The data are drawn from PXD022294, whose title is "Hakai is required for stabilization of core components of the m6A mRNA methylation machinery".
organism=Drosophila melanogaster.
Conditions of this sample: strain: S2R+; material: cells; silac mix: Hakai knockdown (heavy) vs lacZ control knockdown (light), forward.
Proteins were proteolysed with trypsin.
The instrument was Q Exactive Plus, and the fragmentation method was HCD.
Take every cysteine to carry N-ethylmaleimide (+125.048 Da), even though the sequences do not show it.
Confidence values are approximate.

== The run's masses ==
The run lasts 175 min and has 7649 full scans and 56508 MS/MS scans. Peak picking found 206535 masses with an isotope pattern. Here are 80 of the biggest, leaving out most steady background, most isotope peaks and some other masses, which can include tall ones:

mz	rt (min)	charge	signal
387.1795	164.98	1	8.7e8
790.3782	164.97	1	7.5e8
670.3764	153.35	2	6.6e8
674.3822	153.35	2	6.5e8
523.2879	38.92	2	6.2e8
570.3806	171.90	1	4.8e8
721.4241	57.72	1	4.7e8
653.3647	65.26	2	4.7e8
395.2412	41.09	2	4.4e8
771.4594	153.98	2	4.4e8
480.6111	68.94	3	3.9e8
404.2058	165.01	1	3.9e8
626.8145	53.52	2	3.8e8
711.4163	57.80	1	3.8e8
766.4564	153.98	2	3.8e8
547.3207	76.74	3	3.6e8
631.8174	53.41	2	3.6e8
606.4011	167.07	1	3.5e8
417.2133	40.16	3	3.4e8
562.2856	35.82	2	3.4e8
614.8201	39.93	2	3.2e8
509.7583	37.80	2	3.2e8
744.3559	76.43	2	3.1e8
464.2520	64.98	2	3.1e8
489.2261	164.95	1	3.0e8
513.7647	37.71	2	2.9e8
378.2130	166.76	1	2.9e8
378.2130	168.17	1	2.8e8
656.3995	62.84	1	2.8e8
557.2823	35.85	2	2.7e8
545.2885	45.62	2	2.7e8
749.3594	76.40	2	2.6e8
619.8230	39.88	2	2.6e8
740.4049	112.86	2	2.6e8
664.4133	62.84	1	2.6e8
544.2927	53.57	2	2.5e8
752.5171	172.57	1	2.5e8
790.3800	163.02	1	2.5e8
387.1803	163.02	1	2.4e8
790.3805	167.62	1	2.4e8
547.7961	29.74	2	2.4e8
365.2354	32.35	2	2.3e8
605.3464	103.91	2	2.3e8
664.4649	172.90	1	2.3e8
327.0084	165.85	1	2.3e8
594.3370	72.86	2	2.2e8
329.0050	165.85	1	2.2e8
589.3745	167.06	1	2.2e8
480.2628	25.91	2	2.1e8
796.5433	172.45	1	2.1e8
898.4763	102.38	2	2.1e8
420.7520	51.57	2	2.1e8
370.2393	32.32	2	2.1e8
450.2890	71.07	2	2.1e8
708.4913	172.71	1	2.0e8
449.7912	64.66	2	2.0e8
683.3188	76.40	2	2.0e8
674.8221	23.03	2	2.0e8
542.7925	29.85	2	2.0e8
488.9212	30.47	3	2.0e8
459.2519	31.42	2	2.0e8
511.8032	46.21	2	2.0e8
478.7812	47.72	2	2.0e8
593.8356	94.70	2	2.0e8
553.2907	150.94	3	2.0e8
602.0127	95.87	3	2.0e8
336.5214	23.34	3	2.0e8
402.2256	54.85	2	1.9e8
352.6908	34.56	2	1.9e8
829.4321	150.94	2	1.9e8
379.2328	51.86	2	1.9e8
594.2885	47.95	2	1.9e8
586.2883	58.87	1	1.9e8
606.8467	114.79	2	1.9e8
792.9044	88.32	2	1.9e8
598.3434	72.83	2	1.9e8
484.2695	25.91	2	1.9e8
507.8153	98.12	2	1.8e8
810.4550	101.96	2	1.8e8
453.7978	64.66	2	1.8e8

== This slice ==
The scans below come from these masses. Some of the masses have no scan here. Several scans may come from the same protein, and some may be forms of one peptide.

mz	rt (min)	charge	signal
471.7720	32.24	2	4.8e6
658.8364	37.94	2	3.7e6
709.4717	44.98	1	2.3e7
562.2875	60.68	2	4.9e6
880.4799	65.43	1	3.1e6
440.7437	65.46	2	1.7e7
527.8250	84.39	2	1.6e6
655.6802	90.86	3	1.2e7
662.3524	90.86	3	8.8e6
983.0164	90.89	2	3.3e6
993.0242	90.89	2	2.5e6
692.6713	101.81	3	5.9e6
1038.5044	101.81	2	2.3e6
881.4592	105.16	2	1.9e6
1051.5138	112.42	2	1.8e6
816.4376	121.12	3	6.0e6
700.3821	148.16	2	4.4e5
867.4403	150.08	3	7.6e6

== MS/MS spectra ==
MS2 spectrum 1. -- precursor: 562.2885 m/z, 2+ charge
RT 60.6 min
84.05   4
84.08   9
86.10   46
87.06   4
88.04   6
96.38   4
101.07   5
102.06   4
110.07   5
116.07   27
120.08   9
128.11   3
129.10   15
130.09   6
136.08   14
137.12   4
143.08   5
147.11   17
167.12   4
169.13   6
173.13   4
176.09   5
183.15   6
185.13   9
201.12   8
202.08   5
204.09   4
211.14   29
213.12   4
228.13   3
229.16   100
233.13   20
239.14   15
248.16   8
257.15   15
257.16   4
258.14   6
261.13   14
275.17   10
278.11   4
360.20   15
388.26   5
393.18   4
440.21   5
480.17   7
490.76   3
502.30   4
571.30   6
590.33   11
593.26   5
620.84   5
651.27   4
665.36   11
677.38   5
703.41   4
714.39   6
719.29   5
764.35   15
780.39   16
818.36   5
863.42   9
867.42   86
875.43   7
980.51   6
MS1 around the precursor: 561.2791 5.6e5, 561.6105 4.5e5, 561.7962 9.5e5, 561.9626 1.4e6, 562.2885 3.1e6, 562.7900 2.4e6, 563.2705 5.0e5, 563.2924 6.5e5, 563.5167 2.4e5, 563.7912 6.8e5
Candidate: no confident match

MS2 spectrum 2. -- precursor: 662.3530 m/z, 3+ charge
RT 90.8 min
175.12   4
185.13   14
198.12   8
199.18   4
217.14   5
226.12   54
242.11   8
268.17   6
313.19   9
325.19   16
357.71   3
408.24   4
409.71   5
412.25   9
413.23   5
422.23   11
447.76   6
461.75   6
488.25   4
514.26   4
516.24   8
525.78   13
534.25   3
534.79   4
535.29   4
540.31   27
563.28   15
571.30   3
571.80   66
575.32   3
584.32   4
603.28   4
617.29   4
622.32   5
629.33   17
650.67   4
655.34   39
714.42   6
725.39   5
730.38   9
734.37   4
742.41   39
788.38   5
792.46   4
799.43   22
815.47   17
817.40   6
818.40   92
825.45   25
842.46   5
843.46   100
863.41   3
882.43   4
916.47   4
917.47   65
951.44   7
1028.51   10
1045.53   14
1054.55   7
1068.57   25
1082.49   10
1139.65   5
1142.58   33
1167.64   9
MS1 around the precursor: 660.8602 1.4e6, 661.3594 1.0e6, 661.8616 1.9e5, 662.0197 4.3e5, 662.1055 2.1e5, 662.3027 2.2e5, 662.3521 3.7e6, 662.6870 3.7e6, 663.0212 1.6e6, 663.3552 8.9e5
Candidate: GR(+10)YELLTPQVYDQVQR(+10)
Posterior probability: 99%
Protein: long-chain-fatty-acid--CoA ligase (Fatp1, E1JHE4)
Explained peaks:
* 185.13 = y1
* 313.19 = y2
* 412.25 = y3
* 540.31 = y4
* 655.34 = y5
* 818.40 = y6
* 409.71 = y6^2
* 917.47 = y7
* 1045.53 = y8
* 1142.58 = y9
* 571.80 = y9^2
* 622.32 = y10^2
* 516.24 = b4
* 629.33 = b5
* 742.41 = b6
* 843.46 = b7
* 422.23 = b7^2
* 1068.57 = b9
* 534.79 = b9^2
* 1167.64 = b10
* 584.32 = b10^2
* 1028.51 = y8-NH3
* 514.26 = y8-H2O^2
* 563.28 = y9-NH3^2
* 825.45 = b7-H2O
* 413.23 = b7-H2O^2
* 461.75 = b8-H2O^2
* 525.78 = b9-H2O^2
* 575.32 = b10-H2O^2
* 488.25 = a4
* 714.42 = a6
* 815.47 = a7
* 1139.65 = a10
* 198.12 = int(PQ-CO)
* 226.12 = int(PQ)
* 325.19 = int(PQV)
* 603.28 = int(PQVYD)
* 535.29 = b9^2 isotope

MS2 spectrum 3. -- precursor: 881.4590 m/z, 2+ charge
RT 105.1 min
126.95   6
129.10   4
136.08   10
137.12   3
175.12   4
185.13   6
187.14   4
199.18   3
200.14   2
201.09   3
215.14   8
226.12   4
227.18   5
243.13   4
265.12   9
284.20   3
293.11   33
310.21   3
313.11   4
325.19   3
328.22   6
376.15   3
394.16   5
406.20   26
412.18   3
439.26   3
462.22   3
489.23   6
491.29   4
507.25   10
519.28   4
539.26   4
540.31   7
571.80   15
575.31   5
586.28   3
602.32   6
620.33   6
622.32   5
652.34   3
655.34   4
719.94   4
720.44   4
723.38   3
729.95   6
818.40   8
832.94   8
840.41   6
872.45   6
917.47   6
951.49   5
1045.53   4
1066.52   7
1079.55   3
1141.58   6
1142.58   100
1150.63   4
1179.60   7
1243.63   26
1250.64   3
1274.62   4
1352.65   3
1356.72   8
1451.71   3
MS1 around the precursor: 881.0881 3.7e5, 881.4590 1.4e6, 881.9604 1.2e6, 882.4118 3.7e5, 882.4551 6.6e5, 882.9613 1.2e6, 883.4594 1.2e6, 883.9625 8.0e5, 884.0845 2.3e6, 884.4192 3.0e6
Relative to scan 2, the neutral mass is about 223.13 Da lighter. Recurring here: that scan's y4, y5, y6, y7, y8, y9, y9^2 and y10^2. Moved by the same mass: scan 2's b4 to 293.11 (b2 here), b5 to 406.20 (b3 here), b6 to 519.28 (b4 here), b7 to 620.33 (b5 here).
Candidate: YELLTPQVYDQVQR(+10)
Posterior probability: 99%
Protein: long-chain-fatty-acid--CoA ligase (Fatp1, E1JHE4)
Explained peaks:
* 185.13 = y1
* 540.31 = y4
* 655.34 = y5
* 818.40 = y6
* 917.47 = y7
* 1045.53 = y8
* 1142.58 = y9
* 571.80 = y9^2
* 1243.63 = y10
* 622.32 = y10^2
* 1356.72 = y11
* 293.11 = b2
* 406.20 = b3
* 519.28 = b4
* 620.33 = b5
* 602.32 = b5-H2O
* 265.12 = a2
* 491.29 = a4
* 872.45 = precursor-H2O^2
* 187.14 = int(LT-CO)
* 199.18 = int(LL-CO)
* 215.14 = int(LT)
* 226.12 = int(PQ)
* 227.18 = int(LL)
* 243.13 = int(EL)
* 310.21 = int(LLT-H2O)
* 325.19 = int(PQV)
* 328.22 = int(LLT)
* 136.08 = imm. Y

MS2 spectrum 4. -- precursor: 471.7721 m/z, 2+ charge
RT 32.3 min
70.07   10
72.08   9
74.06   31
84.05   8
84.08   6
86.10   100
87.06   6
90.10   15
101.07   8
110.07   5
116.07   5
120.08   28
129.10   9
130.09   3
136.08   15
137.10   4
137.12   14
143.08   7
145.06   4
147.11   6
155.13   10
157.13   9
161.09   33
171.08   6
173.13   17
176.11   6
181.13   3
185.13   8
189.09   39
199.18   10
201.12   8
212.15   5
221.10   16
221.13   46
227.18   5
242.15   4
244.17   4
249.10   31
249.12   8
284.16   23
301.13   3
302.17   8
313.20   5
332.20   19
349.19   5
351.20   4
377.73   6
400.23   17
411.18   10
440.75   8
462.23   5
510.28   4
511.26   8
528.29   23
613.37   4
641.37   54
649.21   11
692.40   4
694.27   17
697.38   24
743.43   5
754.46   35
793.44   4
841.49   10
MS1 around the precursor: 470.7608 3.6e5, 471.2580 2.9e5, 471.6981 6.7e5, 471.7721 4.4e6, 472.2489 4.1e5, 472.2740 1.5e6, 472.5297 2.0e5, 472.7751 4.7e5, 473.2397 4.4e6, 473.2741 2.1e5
Candidate: TSLRSPPGK
Posterior probability: 25%
Protein: MIP16291p (CAH1-RA, D3DMX9), if the peptide is right
Explained peaks:
* 147.11 = y1
* 641.37 = y6
* 754.46 = y7
* 377.73 = y7^2
* 841.49 = y8
* 189.09 = b2
* 302.17 = b3
* 129.10 = y1-H2O
* 130.09 = y1-NH3
* 171.08 = b2-H2O
* 284.16 = b3-H2O
* 221.13 = b4-NH3^2
* 74.06 = a1
* 161.09 = a2
* 173.13 = int(SL-CO)
* 201.12 = int(SL)
* 70.07 = imm. P
* 84.08 = imm. K-NH3
* 86.10 = imm. L/I

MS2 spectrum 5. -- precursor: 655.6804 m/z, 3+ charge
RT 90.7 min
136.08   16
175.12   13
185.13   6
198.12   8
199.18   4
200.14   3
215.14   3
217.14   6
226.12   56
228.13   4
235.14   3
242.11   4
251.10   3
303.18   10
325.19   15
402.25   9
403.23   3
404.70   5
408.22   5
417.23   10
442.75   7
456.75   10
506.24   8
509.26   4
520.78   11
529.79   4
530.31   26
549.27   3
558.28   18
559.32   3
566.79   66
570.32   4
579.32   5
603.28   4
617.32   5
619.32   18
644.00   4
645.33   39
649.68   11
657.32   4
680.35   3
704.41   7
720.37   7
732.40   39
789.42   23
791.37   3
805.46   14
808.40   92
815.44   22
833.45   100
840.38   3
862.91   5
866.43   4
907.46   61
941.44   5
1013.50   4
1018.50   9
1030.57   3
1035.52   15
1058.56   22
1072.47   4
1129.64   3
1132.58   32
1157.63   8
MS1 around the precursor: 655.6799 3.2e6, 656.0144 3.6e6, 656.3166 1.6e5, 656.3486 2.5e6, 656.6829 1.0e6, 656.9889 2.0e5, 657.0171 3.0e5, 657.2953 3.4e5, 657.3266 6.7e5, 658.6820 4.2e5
Candidate: GRYELLTPQVYDQVQR
Posterior probability: 99%
Protein: long-chain-fatty-acid--CoA ligase (Fatp1, E1JHE4)
Explained peaks:
* 175.12 = y1
* 303.18 = y2
* 402.25 = y3
* 530.31 = y4
* 645.33 = y5
* 808.40 = y6
* 404.70 = y6^2
* 907.46 = y7
* 1035.52 = y8
* 1132.58 = y9
* 566.79 = y9^2
* 617.32 = y10^2
* 506.24 = b4
* 619.32 = b5
* 732.40 = b6
* 833.45 = b7
* 417.23 = b7^2
* 1058.56 = b9
* 529.79 = b9^2
* 1157.63 = b10
* 579.32 = b10^2
* 791.37 = y6-NH3
* 1018.50 = y8-NH3
* 509.26 = y8-H2O^2
* 558.28 = y9-NH3^2
* 815.44 = b7-H2O
* 408.22 = b7-H2O^2
* 456.75 = b8-H2O^2
* 520.78 = b9-H2O^2
* 570.32 = b10-H2O^2
* 704.41 = a6
* 805.46 = a7
* 1030.57 = a9
* 1129.64 = a10
* 649.68 = precursor-H2O^3
* 198.12 = int(PQ-CO)
* 200.14 = int(QV-CO)
* 215.14 = int(LT)
* 226.12 = int(PQ)
* 228.13 = int(QV)
* 325.19 = int(PQV)
* 603.28 = int(PQVYD)
* 136.08 = imm. Y

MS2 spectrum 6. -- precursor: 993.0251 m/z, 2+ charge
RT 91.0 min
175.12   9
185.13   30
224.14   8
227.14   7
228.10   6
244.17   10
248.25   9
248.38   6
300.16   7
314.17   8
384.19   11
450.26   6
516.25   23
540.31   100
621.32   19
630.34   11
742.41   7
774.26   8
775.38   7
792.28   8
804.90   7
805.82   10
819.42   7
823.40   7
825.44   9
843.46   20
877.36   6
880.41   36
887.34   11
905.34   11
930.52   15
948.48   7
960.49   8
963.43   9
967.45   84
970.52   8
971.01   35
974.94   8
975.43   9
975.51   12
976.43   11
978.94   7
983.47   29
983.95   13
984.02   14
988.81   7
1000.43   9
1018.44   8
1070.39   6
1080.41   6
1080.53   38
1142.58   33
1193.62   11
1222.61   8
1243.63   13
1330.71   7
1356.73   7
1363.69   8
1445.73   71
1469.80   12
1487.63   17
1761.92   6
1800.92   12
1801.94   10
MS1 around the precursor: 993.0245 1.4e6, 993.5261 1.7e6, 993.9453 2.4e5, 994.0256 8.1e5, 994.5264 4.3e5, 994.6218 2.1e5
The same neutral mass as scan 2, at another charge and at about the same time. Recurring here: scan 2's b4, b6, b7, y1, y4 and y9.
Candidate: GR(+10)YELLTPQVYDQVQR(+10)
Posterior probability: 99%
Protein: long-chain-fatty-acid--CoA ligase (Fatp1, E1JHE4)
Explained peaks:
* 185.13 = y1
* 540.31 = y4
* 1142.58 = y9
* 1243.63 = y10
* 1356.73 = y11
* 1469.80 = y12
* 1761.92 = y14
* 224.14 = b2
* 516.25 = b4
* 742.41 = b6
* 843.46 = b7
* 1330.71 = b11
* 1445.73 = b12
* 1800.92 = b15
* 984.02 = precursor-H2O^2

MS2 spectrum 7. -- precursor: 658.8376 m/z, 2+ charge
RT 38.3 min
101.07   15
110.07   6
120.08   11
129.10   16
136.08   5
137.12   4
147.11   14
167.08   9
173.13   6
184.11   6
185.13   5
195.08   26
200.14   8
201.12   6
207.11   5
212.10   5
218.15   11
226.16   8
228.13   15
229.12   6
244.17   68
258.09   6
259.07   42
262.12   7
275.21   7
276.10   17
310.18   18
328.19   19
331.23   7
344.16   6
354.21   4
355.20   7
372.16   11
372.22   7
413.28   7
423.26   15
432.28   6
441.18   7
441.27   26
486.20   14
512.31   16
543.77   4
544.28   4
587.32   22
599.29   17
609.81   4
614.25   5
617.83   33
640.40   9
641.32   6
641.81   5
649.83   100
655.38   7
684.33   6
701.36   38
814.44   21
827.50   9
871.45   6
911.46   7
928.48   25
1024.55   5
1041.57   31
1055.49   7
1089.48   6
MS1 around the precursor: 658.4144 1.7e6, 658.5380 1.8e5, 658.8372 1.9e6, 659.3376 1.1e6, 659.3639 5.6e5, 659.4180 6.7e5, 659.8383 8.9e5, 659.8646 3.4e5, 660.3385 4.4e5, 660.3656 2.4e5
Candidate: QM(ox)LNLNSQQPK
Posterior probability: 99%
Protein: Protein sly1 homolog (Slh, Q24179)
Explained peaks:
* 147.11 = y1
* 244.17 = y2
* 372.22 = y3
* 587.32 = y5
* 701.36 = y6
* 814.44 = y7
* 928.48 = y8
* 1041.57 = y9
* 276.10 = b2
* 129.10 = y1-H2O
* 226.16 = y2-H2O
* 354.21 = y3-H2O
* 355.20 = y3-NH3
* 684.33 = y6-NH3
* 911.46 = y8-NH3
* 1024.55 = y9-NH3
* 212.10 = b2-CH4SO
* 258.09 = b2-H2O
* 259.07 = b2-NH3
* 372.16 = b3-NH3
* 486.20 = b4-NH3
* 599.29 = b5-NH3
* 1055.49 = b9-H2O
* 101.07 = a1
* 649.83 = precursor-H2O^2
* 200.14 = int(LN-CO)
* 228.13 = int(LN)

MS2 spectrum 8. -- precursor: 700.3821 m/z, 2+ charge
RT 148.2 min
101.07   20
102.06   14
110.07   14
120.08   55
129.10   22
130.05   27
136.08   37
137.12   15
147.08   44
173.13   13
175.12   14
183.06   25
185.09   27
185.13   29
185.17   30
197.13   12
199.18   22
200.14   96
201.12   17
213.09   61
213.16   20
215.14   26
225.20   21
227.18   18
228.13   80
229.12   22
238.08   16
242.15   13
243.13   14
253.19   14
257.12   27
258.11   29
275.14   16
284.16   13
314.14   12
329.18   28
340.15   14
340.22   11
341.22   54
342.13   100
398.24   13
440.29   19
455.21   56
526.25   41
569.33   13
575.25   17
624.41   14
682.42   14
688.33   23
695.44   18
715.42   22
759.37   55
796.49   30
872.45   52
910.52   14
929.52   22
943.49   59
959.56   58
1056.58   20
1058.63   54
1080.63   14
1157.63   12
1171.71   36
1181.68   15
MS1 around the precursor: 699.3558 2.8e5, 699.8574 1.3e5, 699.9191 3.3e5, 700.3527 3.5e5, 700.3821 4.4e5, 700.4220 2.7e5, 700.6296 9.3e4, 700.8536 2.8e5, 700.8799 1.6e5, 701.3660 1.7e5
Candidate: ELDLDVFAASLAK(+8)
Posterior probability: 30%
Protein: long-chain-fatty-acid--CoA ligase (Fatp1, E1JHE4), if the peptide is right
Explained peaks:
* 715.42 = y7
* 929.52 = y9
* 1157.63 = y11
* 243.13 = b2
* 137.12 = y1-H2O
* 796.49 = y8-H2O
* 340.15 = b3-H2O
* 102.06 = a1
* 215.14 = a2
* 120.08 = imm. F

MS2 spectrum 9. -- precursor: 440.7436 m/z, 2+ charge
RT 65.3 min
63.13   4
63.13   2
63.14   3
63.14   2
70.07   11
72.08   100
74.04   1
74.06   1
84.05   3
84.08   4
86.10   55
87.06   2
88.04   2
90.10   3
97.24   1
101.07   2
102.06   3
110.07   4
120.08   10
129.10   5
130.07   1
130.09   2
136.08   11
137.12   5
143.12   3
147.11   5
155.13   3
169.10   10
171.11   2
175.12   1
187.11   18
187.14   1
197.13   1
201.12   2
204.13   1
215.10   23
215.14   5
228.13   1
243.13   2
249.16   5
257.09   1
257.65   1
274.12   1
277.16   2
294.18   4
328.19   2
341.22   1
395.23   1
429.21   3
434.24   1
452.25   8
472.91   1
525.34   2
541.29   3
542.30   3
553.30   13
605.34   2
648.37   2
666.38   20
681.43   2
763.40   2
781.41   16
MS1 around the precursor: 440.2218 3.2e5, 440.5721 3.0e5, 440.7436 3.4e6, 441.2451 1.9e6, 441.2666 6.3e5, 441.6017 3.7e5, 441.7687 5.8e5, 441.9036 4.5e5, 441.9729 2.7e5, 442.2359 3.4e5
Candidate: VDLTGTFK
Posterior probability: 99%
Protein: long-chain-fatty-acid--CoA ligase (Fatp1, E1JHE4)
Explained peaks:
* 147.11 = y1
* 294.18 = y2
* 395.23 = y3
* 452.25 = y4
* 553.30 = y5
* 277.16 = y5^2
* 666.38 = y6
* 781.41 = y7
* 215.10 = b2
* 328.19 = b3
* 129.10 = y1-H2O
* 130.09 = y1-NH3
* 434.24 = y4-H2O
* 648.37 = y6-H2O
* 763.40 = y7-H2O
* 187.11 = a2
* 187.14 = int(LT-CO)
* 197.13 = int(LT-H2O)
* 215.14 = int(LT)
* 72.08 = imm. V
* 74.06 = imm. T
* 84.08 = imm. K-NH3
* 86.10 = imm. L/I
* 88.04 = imm. D
* 120.08 = imm. F

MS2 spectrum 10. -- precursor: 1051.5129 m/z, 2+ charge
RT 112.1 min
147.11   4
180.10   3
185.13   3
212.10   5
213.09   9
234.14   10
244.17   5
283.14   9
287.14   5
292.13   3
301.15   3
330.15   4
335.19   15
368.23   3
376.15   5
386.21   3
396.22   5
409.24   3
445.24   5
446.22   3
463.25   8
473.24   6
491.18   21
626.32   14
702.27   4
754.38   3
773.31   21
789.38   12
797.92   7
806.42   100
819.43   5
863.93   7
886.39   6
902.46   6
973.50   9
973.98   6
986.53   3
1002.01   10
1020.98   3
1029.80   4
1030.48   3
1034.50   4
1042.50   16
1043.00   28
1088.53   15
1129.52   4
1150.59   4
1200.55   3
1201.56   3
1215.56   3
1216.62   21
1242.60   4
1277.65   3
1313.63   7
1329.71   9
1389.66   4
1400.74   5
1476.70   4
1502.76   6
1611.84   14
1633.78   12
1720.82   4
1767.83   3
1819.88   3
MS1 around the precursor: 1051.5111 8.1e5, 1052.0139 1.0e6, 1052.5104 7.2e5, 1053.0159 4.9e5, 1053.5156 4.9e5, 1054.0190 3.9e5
Candidate: (+26)-EGYDPNAIKDALYYQTSK
Posterior probability: 90%
Protein: long-chain-fatty-acid--CoA ligase (Fatp1, E1JHE4)
Explained peaks:
* 147.11 = y1
* 234.14 = y2
* 335.19 = y3
* 463.25 = y4
* 626.32 = y5
* 789.38 = y6
* 902.46 = y7
* 973.50 = y8
* 1088.53 = y9
* 1216.62 = y10
* 1329.71 = y11
* 1400.74 = y12
* 1611.84 = y14
* 806.42 = y14^2
* 863.93 = y15^2
* 973.98 = y17^2
* 213.09 = b2
* 376.15 = b3
* 491.18 = b4
* 702.27 = b6
* 773.31 = b7
* 886.39 = b8
* 1129.52 = b10
* 1200.55 = b11
* 1313.63 = b12
* 1476.70 = b13
* 1767.83 = b15
* 445.24 = y4-H2O
* 446.22 = y4-NH3
* 797.92 = y14-NH3^2
* 1042.50 = precursor-H2O^2
* 1043.00 = precursor-NH3^2
* 185.13 = int(AI)
* 212.10 = int(PN)
* 283.14 = int(PNA)
* 292.13 = int(YQ)
* 396.22 = int(PNAI)
* 1201.56 = b11 isotope

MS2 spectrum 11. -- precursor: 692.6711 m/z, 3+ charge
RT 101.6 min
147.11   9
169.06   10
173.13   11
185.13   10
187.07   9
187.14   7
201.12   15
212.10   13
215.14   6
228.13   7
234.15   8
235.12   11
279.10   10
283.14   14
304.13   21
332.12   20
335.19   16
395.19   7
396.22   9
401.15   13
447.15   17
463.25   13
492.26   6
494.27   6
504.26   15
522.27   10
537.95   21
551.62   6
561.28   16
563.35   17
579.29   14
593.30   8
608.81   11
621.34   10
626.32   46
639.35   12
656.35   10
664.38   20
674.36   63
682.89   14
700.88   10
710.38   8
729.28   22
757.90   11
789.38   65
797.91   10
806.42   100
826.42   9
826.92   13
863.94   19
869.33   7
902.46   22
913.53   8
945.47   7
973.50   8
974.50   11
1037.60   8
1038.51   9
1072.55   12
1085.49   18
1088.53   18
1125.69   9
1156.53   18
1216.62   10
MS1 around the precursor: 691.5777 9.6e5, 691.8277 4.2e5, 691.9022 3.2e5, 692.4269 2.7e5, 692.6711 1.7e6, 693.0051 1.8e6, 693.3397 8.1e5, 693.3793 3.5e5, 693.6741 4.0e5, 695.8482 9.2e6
Relative to scan 10, this peptide measures about 26.02 Da lighter. Recurring here: that scan's y5, y6, y7, y8, y9, y10, y14^2 and y15^2. Moved by the same mass: scan 10's b2 to 187.07.
Candidate: EGYDPNAIKDALYYQTSK
Posterior probability: 99%
Protein: long-chain-fatty-acid--CoA ligase (Fatp1, E1JHE4)
Explained peaks:
* 147.11 = y1
* 234.15 = y2
* 335.19 = y3
* 463.25 = y4
* 626.32 = y5
* 789.38 = y6
* 395.19 = y6^2
* 902.46 = y7
* 973.50 = y8
* 1088.53 = y9
* 1216.62 = y10
* 608.81 = y10^2
* 700.88 = y12^2
* 757.90 = y13^2
* 806.42 = y14^2
* 863.94 = y15^2
* 945.47 = y16^2
* 187.07 = b2
* 656.35 = y11-H2O^2
* 797.91 = y14-NH3^2
* 169.06 = b2-H2O
* 332.12 = b3-H2O
* 447.15 = b4-H2O
* 729.28 = b7-H2O
* 1085.49 = b10-H2O
* 1156.53 = b11-H2O
* 185.13 = int(AI)
* 212.10 = int(PN)
* 279.10 = int(YD)
* 283.14 = int(PNA)
* 396.22 = int(PNAI)
* 639.35 = int(PNAIKD)

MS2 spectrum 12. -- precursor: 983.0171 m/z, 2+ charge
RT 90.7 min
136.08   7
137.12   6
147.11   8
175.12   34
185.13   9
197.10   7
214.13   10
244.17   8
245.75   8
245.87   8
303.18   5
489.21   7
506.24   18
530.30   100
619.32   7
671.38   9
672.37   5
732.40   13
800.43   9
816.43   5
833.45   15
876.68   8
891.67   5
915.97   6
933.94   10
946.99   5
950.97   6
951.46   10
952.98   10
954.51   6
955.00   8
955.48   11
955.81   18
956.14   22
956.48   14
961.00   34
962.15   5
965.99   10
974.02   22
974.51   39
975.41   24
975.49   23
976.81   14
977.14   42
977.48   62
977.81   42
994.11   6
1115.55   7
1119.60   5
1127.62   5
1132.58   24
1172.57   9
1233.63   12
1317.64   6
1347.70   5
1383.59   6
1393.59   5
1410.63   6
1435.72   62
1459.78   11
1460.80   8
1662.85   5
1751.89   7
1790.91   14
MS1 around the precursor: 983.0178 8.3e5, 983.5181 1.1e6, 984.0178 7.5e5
The same neutral mass as scan 5, at another charge and at about the same time. The peaks in common include scan 5's b4, b5, b6, b7, y1, y2, y4 and y9.
Candidate: GRYELLTPQVYDQVQR
Posterior probability: 99%
Protein: long-chain-fatty-acid--CoA ligase (Fatp1, E1JHE4)
Explained peaks:
* 175.12 = y1
* 303.18 = y2
* 530.30 = y4
* 1132.58 = y9
* 1233.63 = y10
* 1459.78 = y12
* 1751.89 = y14
* 954.51 = y15^2
* 214.13 = b2
* 506.24 = b4
* 619.32 = b5
* 732.40 = b6
* 833.45 = b7
* 1435.72 = b12
* 1662.85 = b14
* 1790.91 = b15
* 1115.55 = y9-NH3
* 197.10 = b2-NH3
* 489.21 = b4-NH3
* 816.43 = b7-NH3
* 974.02 = precursor-H2O^2
* 136.08 = imm. Y
* 955.00 = y15^2 isotope
* 974.51 = precursor-H2O^2 isotope

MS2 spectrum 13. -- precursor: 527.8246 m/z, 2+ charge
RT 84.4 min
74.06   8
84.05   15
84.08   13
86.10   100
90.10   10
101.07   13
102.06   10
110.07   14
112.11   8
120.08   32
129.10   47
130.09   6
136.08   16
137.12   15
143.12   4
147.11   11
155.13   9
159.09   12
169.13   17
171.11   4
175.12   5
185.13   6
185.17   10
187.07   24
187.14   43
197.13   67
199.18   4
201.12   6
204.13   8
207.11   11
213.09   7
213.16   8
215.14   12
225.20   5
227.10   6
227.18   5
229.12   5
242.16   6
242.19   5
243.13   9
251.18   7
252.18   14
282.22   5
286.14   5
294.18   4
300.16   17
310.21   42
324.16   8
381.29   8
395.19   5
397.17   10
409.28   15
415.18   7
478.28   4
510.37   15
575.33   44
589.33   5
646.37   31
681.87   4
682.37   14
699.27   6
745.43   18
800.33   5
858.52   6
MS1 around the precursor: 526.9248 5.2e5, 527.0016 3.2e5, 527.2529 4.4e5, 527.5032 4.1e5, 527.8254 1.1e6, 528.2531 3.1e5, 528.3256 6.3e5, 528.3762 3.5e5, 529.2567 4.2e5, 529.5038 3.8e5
Candidate: none found

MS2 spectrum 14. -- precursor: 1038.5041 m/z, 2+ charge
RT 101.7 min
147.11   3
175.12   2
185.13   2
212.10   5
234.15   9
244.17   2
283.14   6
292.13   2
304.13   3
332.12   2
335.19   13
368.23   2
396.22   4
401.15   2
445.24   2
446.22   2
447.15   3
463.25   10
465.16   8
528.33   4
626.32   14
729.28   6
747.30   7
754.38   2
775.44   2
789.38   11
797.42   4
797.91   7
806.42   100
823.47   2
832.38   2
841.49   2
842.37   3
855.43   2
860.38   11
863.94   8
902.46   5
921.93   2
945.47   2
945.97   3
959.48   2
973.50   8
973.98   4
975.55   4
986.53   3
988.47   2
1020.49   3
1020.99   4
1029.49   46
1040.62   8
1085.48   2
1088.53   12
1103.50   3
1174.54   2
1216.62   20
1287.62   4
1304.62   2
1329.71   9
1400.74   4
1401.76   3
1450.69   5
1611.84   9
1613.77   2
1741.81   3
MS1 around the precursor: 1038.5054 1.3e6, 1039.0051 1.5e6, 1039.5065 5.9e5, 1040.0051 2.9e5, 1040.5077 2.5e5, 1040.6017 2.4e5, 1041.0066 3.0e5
Same neutral mass as scan 11, at another charge and at about the same time. Recurring here: scan 11's y6, y7, y8, y9, y10, y14^2, y15^2 and y16^2.
Candidate: EGYDPNAIKDALYYQTSK
Posterior probability: 99%
Protein: long-chain-fatty-acid--CoA ligase (Fatp1, E1JHE4)
Explained peaks:
* 147.11 = y1
* 234.15 = y2
* 335.19 = y3
* 463.25 = y4
* 626.32 = y5
* 789.38 = y6
* 902.46 = y7
* 973.50 = y8
* 1088.53 = y9
* 1216.62 = y10
* 1329.71 = y11
* 1400.74 = y12
* 1611.84 = y14
* 806.42 = y14^2
* 863.94 = y15^2
* 945.47 = y16^2
* 973.98 = y17^2
* 465.16 = b4
* 747.30 = b7
* 860.38 = b8
* 988.47 = b9
* 1103.50 = b10
* 1174.54 = b11
* 1287.62 = b12
* 1450.69 = b13
* 1741.81 = b15
* 921.93 = b16^2
* 445.24 = y4-H2O
* 446.22 = y4-NH3
* 797.42 = y14-H2O^2
* 797.91 = y14-NH3^2
* 855.43 = y15-NH3^2
* 332.12 = b3-H2O
* 447.15 = b4-H2O
* 729.28 = b7-H2O
* 842.37 = b8-H2O
* 1085.48 = b10-H2O
* 832.38 = a8
* 1029.49 = precursor-H2O^2
* 185.13 = int(AI)
* 212.10 = int(PN)
* 283.14 = int(PNA)
* 292.13 = int(YQ)
* 396.22 = int(PNAI)
* 945.97 = y16^2 isotope

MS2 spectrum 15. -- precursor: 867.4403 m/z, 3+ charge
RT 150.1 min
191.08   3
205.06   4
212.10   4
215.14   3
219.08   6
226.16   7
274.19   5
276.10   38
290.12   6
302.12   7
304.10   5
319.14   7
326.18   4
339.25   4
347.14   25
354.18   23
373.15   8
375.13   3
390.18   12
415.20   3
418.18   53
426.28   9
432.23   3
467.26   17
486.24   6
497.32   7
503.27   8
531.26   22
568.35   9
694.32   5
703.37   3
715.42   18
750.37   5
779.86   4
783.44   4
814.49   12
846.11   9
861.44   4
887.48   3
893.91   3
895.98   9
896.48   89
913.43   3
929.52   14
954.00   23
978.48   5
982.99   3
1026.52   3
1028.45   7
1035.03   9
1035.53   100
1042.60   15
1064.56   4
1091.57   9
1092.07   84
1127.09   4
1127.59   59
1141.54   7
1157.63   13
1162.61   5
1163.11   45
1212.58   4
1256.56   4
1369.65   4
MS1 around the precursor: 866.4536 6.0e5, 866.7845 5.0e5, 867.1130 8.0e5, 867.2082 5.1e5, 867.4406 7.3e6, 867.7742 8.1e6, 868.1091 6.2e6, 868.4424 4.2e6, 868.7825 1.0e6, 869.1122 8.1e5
Candidate: AGM(ox)AAIYDPER(+10)ELDLDVFAASLAK(+8)
Posterior probability: 99%
Protein: long-chain-fatty-acid--CoA ligase (Fatp1, E1JHE4)
Explained peaks:
* 226.16 = y2
* 339.25 = y3
* 426.28 = y4
* 497.32 = y5
* 568.35 = y6
* 715.42 = y7
* 814.49 = y8
* 929.52 = y9
* 1042.60 = y10
* 1157.63 = y11
* 783.44 = y14^2
* 896.48 = y16^2
* 954.00 = y17^2
* 1035.53 = y18^2
* 1092.07 = y19^2
* 1127.59 = y20^2
* 1163.11 = y21^2
* 276.10 = b3
* 347.14 = b4
* 418.18 = b5
* 531.26 = b6
* 694.32 = b7
* 779.86 = b14^2
* 893.91 = b16^2
* 887.48 = y16-H2O^2
* 1026.52 = y18-H2O^2
* 212.10 = b3-CH4SO
* 354.18 = b5-CH4SO
* 467.26 = b6-CH4SO
* 319.14 = a4
* 390.18 = a5
* 503.27 = a6
* 846.11 = precursor-CH4SO^3
* 861.44 = precursor-H2O^3
* 191.08 = int(M(ox)A-CO)
* 205.06 = int(GM(ox))
* 219.08 = int(M(ox)A)
* 290.12 = int(M(ox)AA)
* 750.37 = int(PER(+10)ELD)

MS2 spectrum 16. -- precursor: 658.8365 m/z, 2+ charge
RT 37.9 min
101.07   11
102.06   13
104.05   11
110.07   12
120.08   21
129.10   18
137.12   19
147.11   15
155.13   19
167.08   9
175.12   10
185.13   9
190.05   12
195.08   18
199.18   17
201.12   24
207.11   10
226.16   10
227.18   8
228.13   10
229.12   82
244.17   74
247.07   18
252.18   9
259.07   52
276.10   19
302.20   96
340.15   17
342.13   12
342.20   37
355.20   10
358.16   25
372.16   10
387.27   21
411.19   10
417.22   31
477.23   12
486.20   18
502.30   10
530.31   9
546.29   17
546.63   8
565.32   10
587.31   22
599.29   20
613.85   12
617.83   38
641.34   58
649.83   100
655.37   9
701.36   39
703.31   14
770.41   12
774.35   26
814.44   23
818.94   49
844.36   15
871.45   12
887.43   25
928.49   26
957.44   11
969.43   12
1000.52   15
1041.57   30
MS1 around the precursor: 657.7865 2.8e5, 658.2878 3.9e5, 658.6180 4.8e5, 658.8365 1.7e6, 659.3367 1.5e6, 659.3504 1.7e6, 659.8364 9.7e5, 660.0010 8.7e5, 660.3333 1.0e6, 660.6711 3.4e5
The same precursor as scan 7 and at about the same time. Shared peaks include that scan's b2, y1, y2, y5, y6, y7, y8 and y9.
Candidate: QM(ox)LNLNSQQPK
Posterior probability: 99%
Protein: Protein sly1 homolog (Slh, Q24179)
Explained peaks:
* 147.11 = y1
* 244.17 = y2
* 587.31 = y5
* 701.36 = y6
* 814.44 = y7
* 928.49 = y8
* 1041.57 = y9
* 276.10 = b2
* 129.10 = y1-H2O
* 226.16 = y2-H2O
* 355.20 = y3-NH3
* 259.07 = b2-NH3
* 372.16 = b3-NH3
* 486.20 = b4-NH3
* 599.29 = b5-NH3
* 101.07 = a1
* 649.83 = precursor-H2O^2
* 104.05 = imm. M

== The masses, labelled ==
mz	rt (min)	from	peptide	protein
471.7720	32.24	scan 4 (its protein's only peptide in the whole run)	TSLRSPPGK (only a guess)	CAH1-RA, if the peptide is right (rests on one peptide)
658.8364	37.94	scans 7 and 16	QM(ox)LNLNSQQPK	Slh
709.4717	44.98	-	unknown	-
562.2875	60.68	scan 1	unknown	-
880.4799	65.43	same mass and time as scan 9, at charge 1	VDLTGTFK	Fatp1
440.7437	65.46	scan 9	VDLTGTFK	Fatp1
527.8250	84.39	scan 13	unknown	-
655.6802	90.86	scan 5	GRYELLTPQVYDQVQR	Fatp1
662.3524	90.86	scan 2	GR(+10)YELLTPQVYDQVQR(+10)	Fatp1
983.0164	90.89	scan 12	GRYELLTPQVYDQVQR	Fatp1
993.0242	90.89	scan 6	GR(+10)YELLTPQVYDQVQR(+10)	Fatp1
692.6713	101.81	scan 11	EGYDPNAIKDALYYQTSK	Fatp1
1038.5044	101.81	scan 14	EGYDPNAIKDALYYQTSK	Fatp1
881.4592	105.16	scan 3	YELLTPQVYDQVQR(+10)	Fatp1
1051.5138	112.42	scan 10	(+26)-EGYDPNAIKDALYYQTSK	Fatp1
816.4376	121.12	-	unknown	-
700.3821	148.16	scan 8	ELDLDVFAASLAK(+8) (only a guess)	Fatp1, if the peptide is right
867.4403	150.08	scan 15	AGM(ox)AAIYDPER(+10)ELDLDVFAASLAK(+8)	Fatp1

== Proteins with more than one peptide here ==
- Scans 2, 3, 5, 6, 9, 10, 11, 12, 14 and 15: 5 peptides of long-chain-fatty-acid--CoA ligase (Fatp1, E1JHE4). These scans cover residues 652-675, 692-699 and 708-741 of its 746 residues. Scan 8 may belong here too.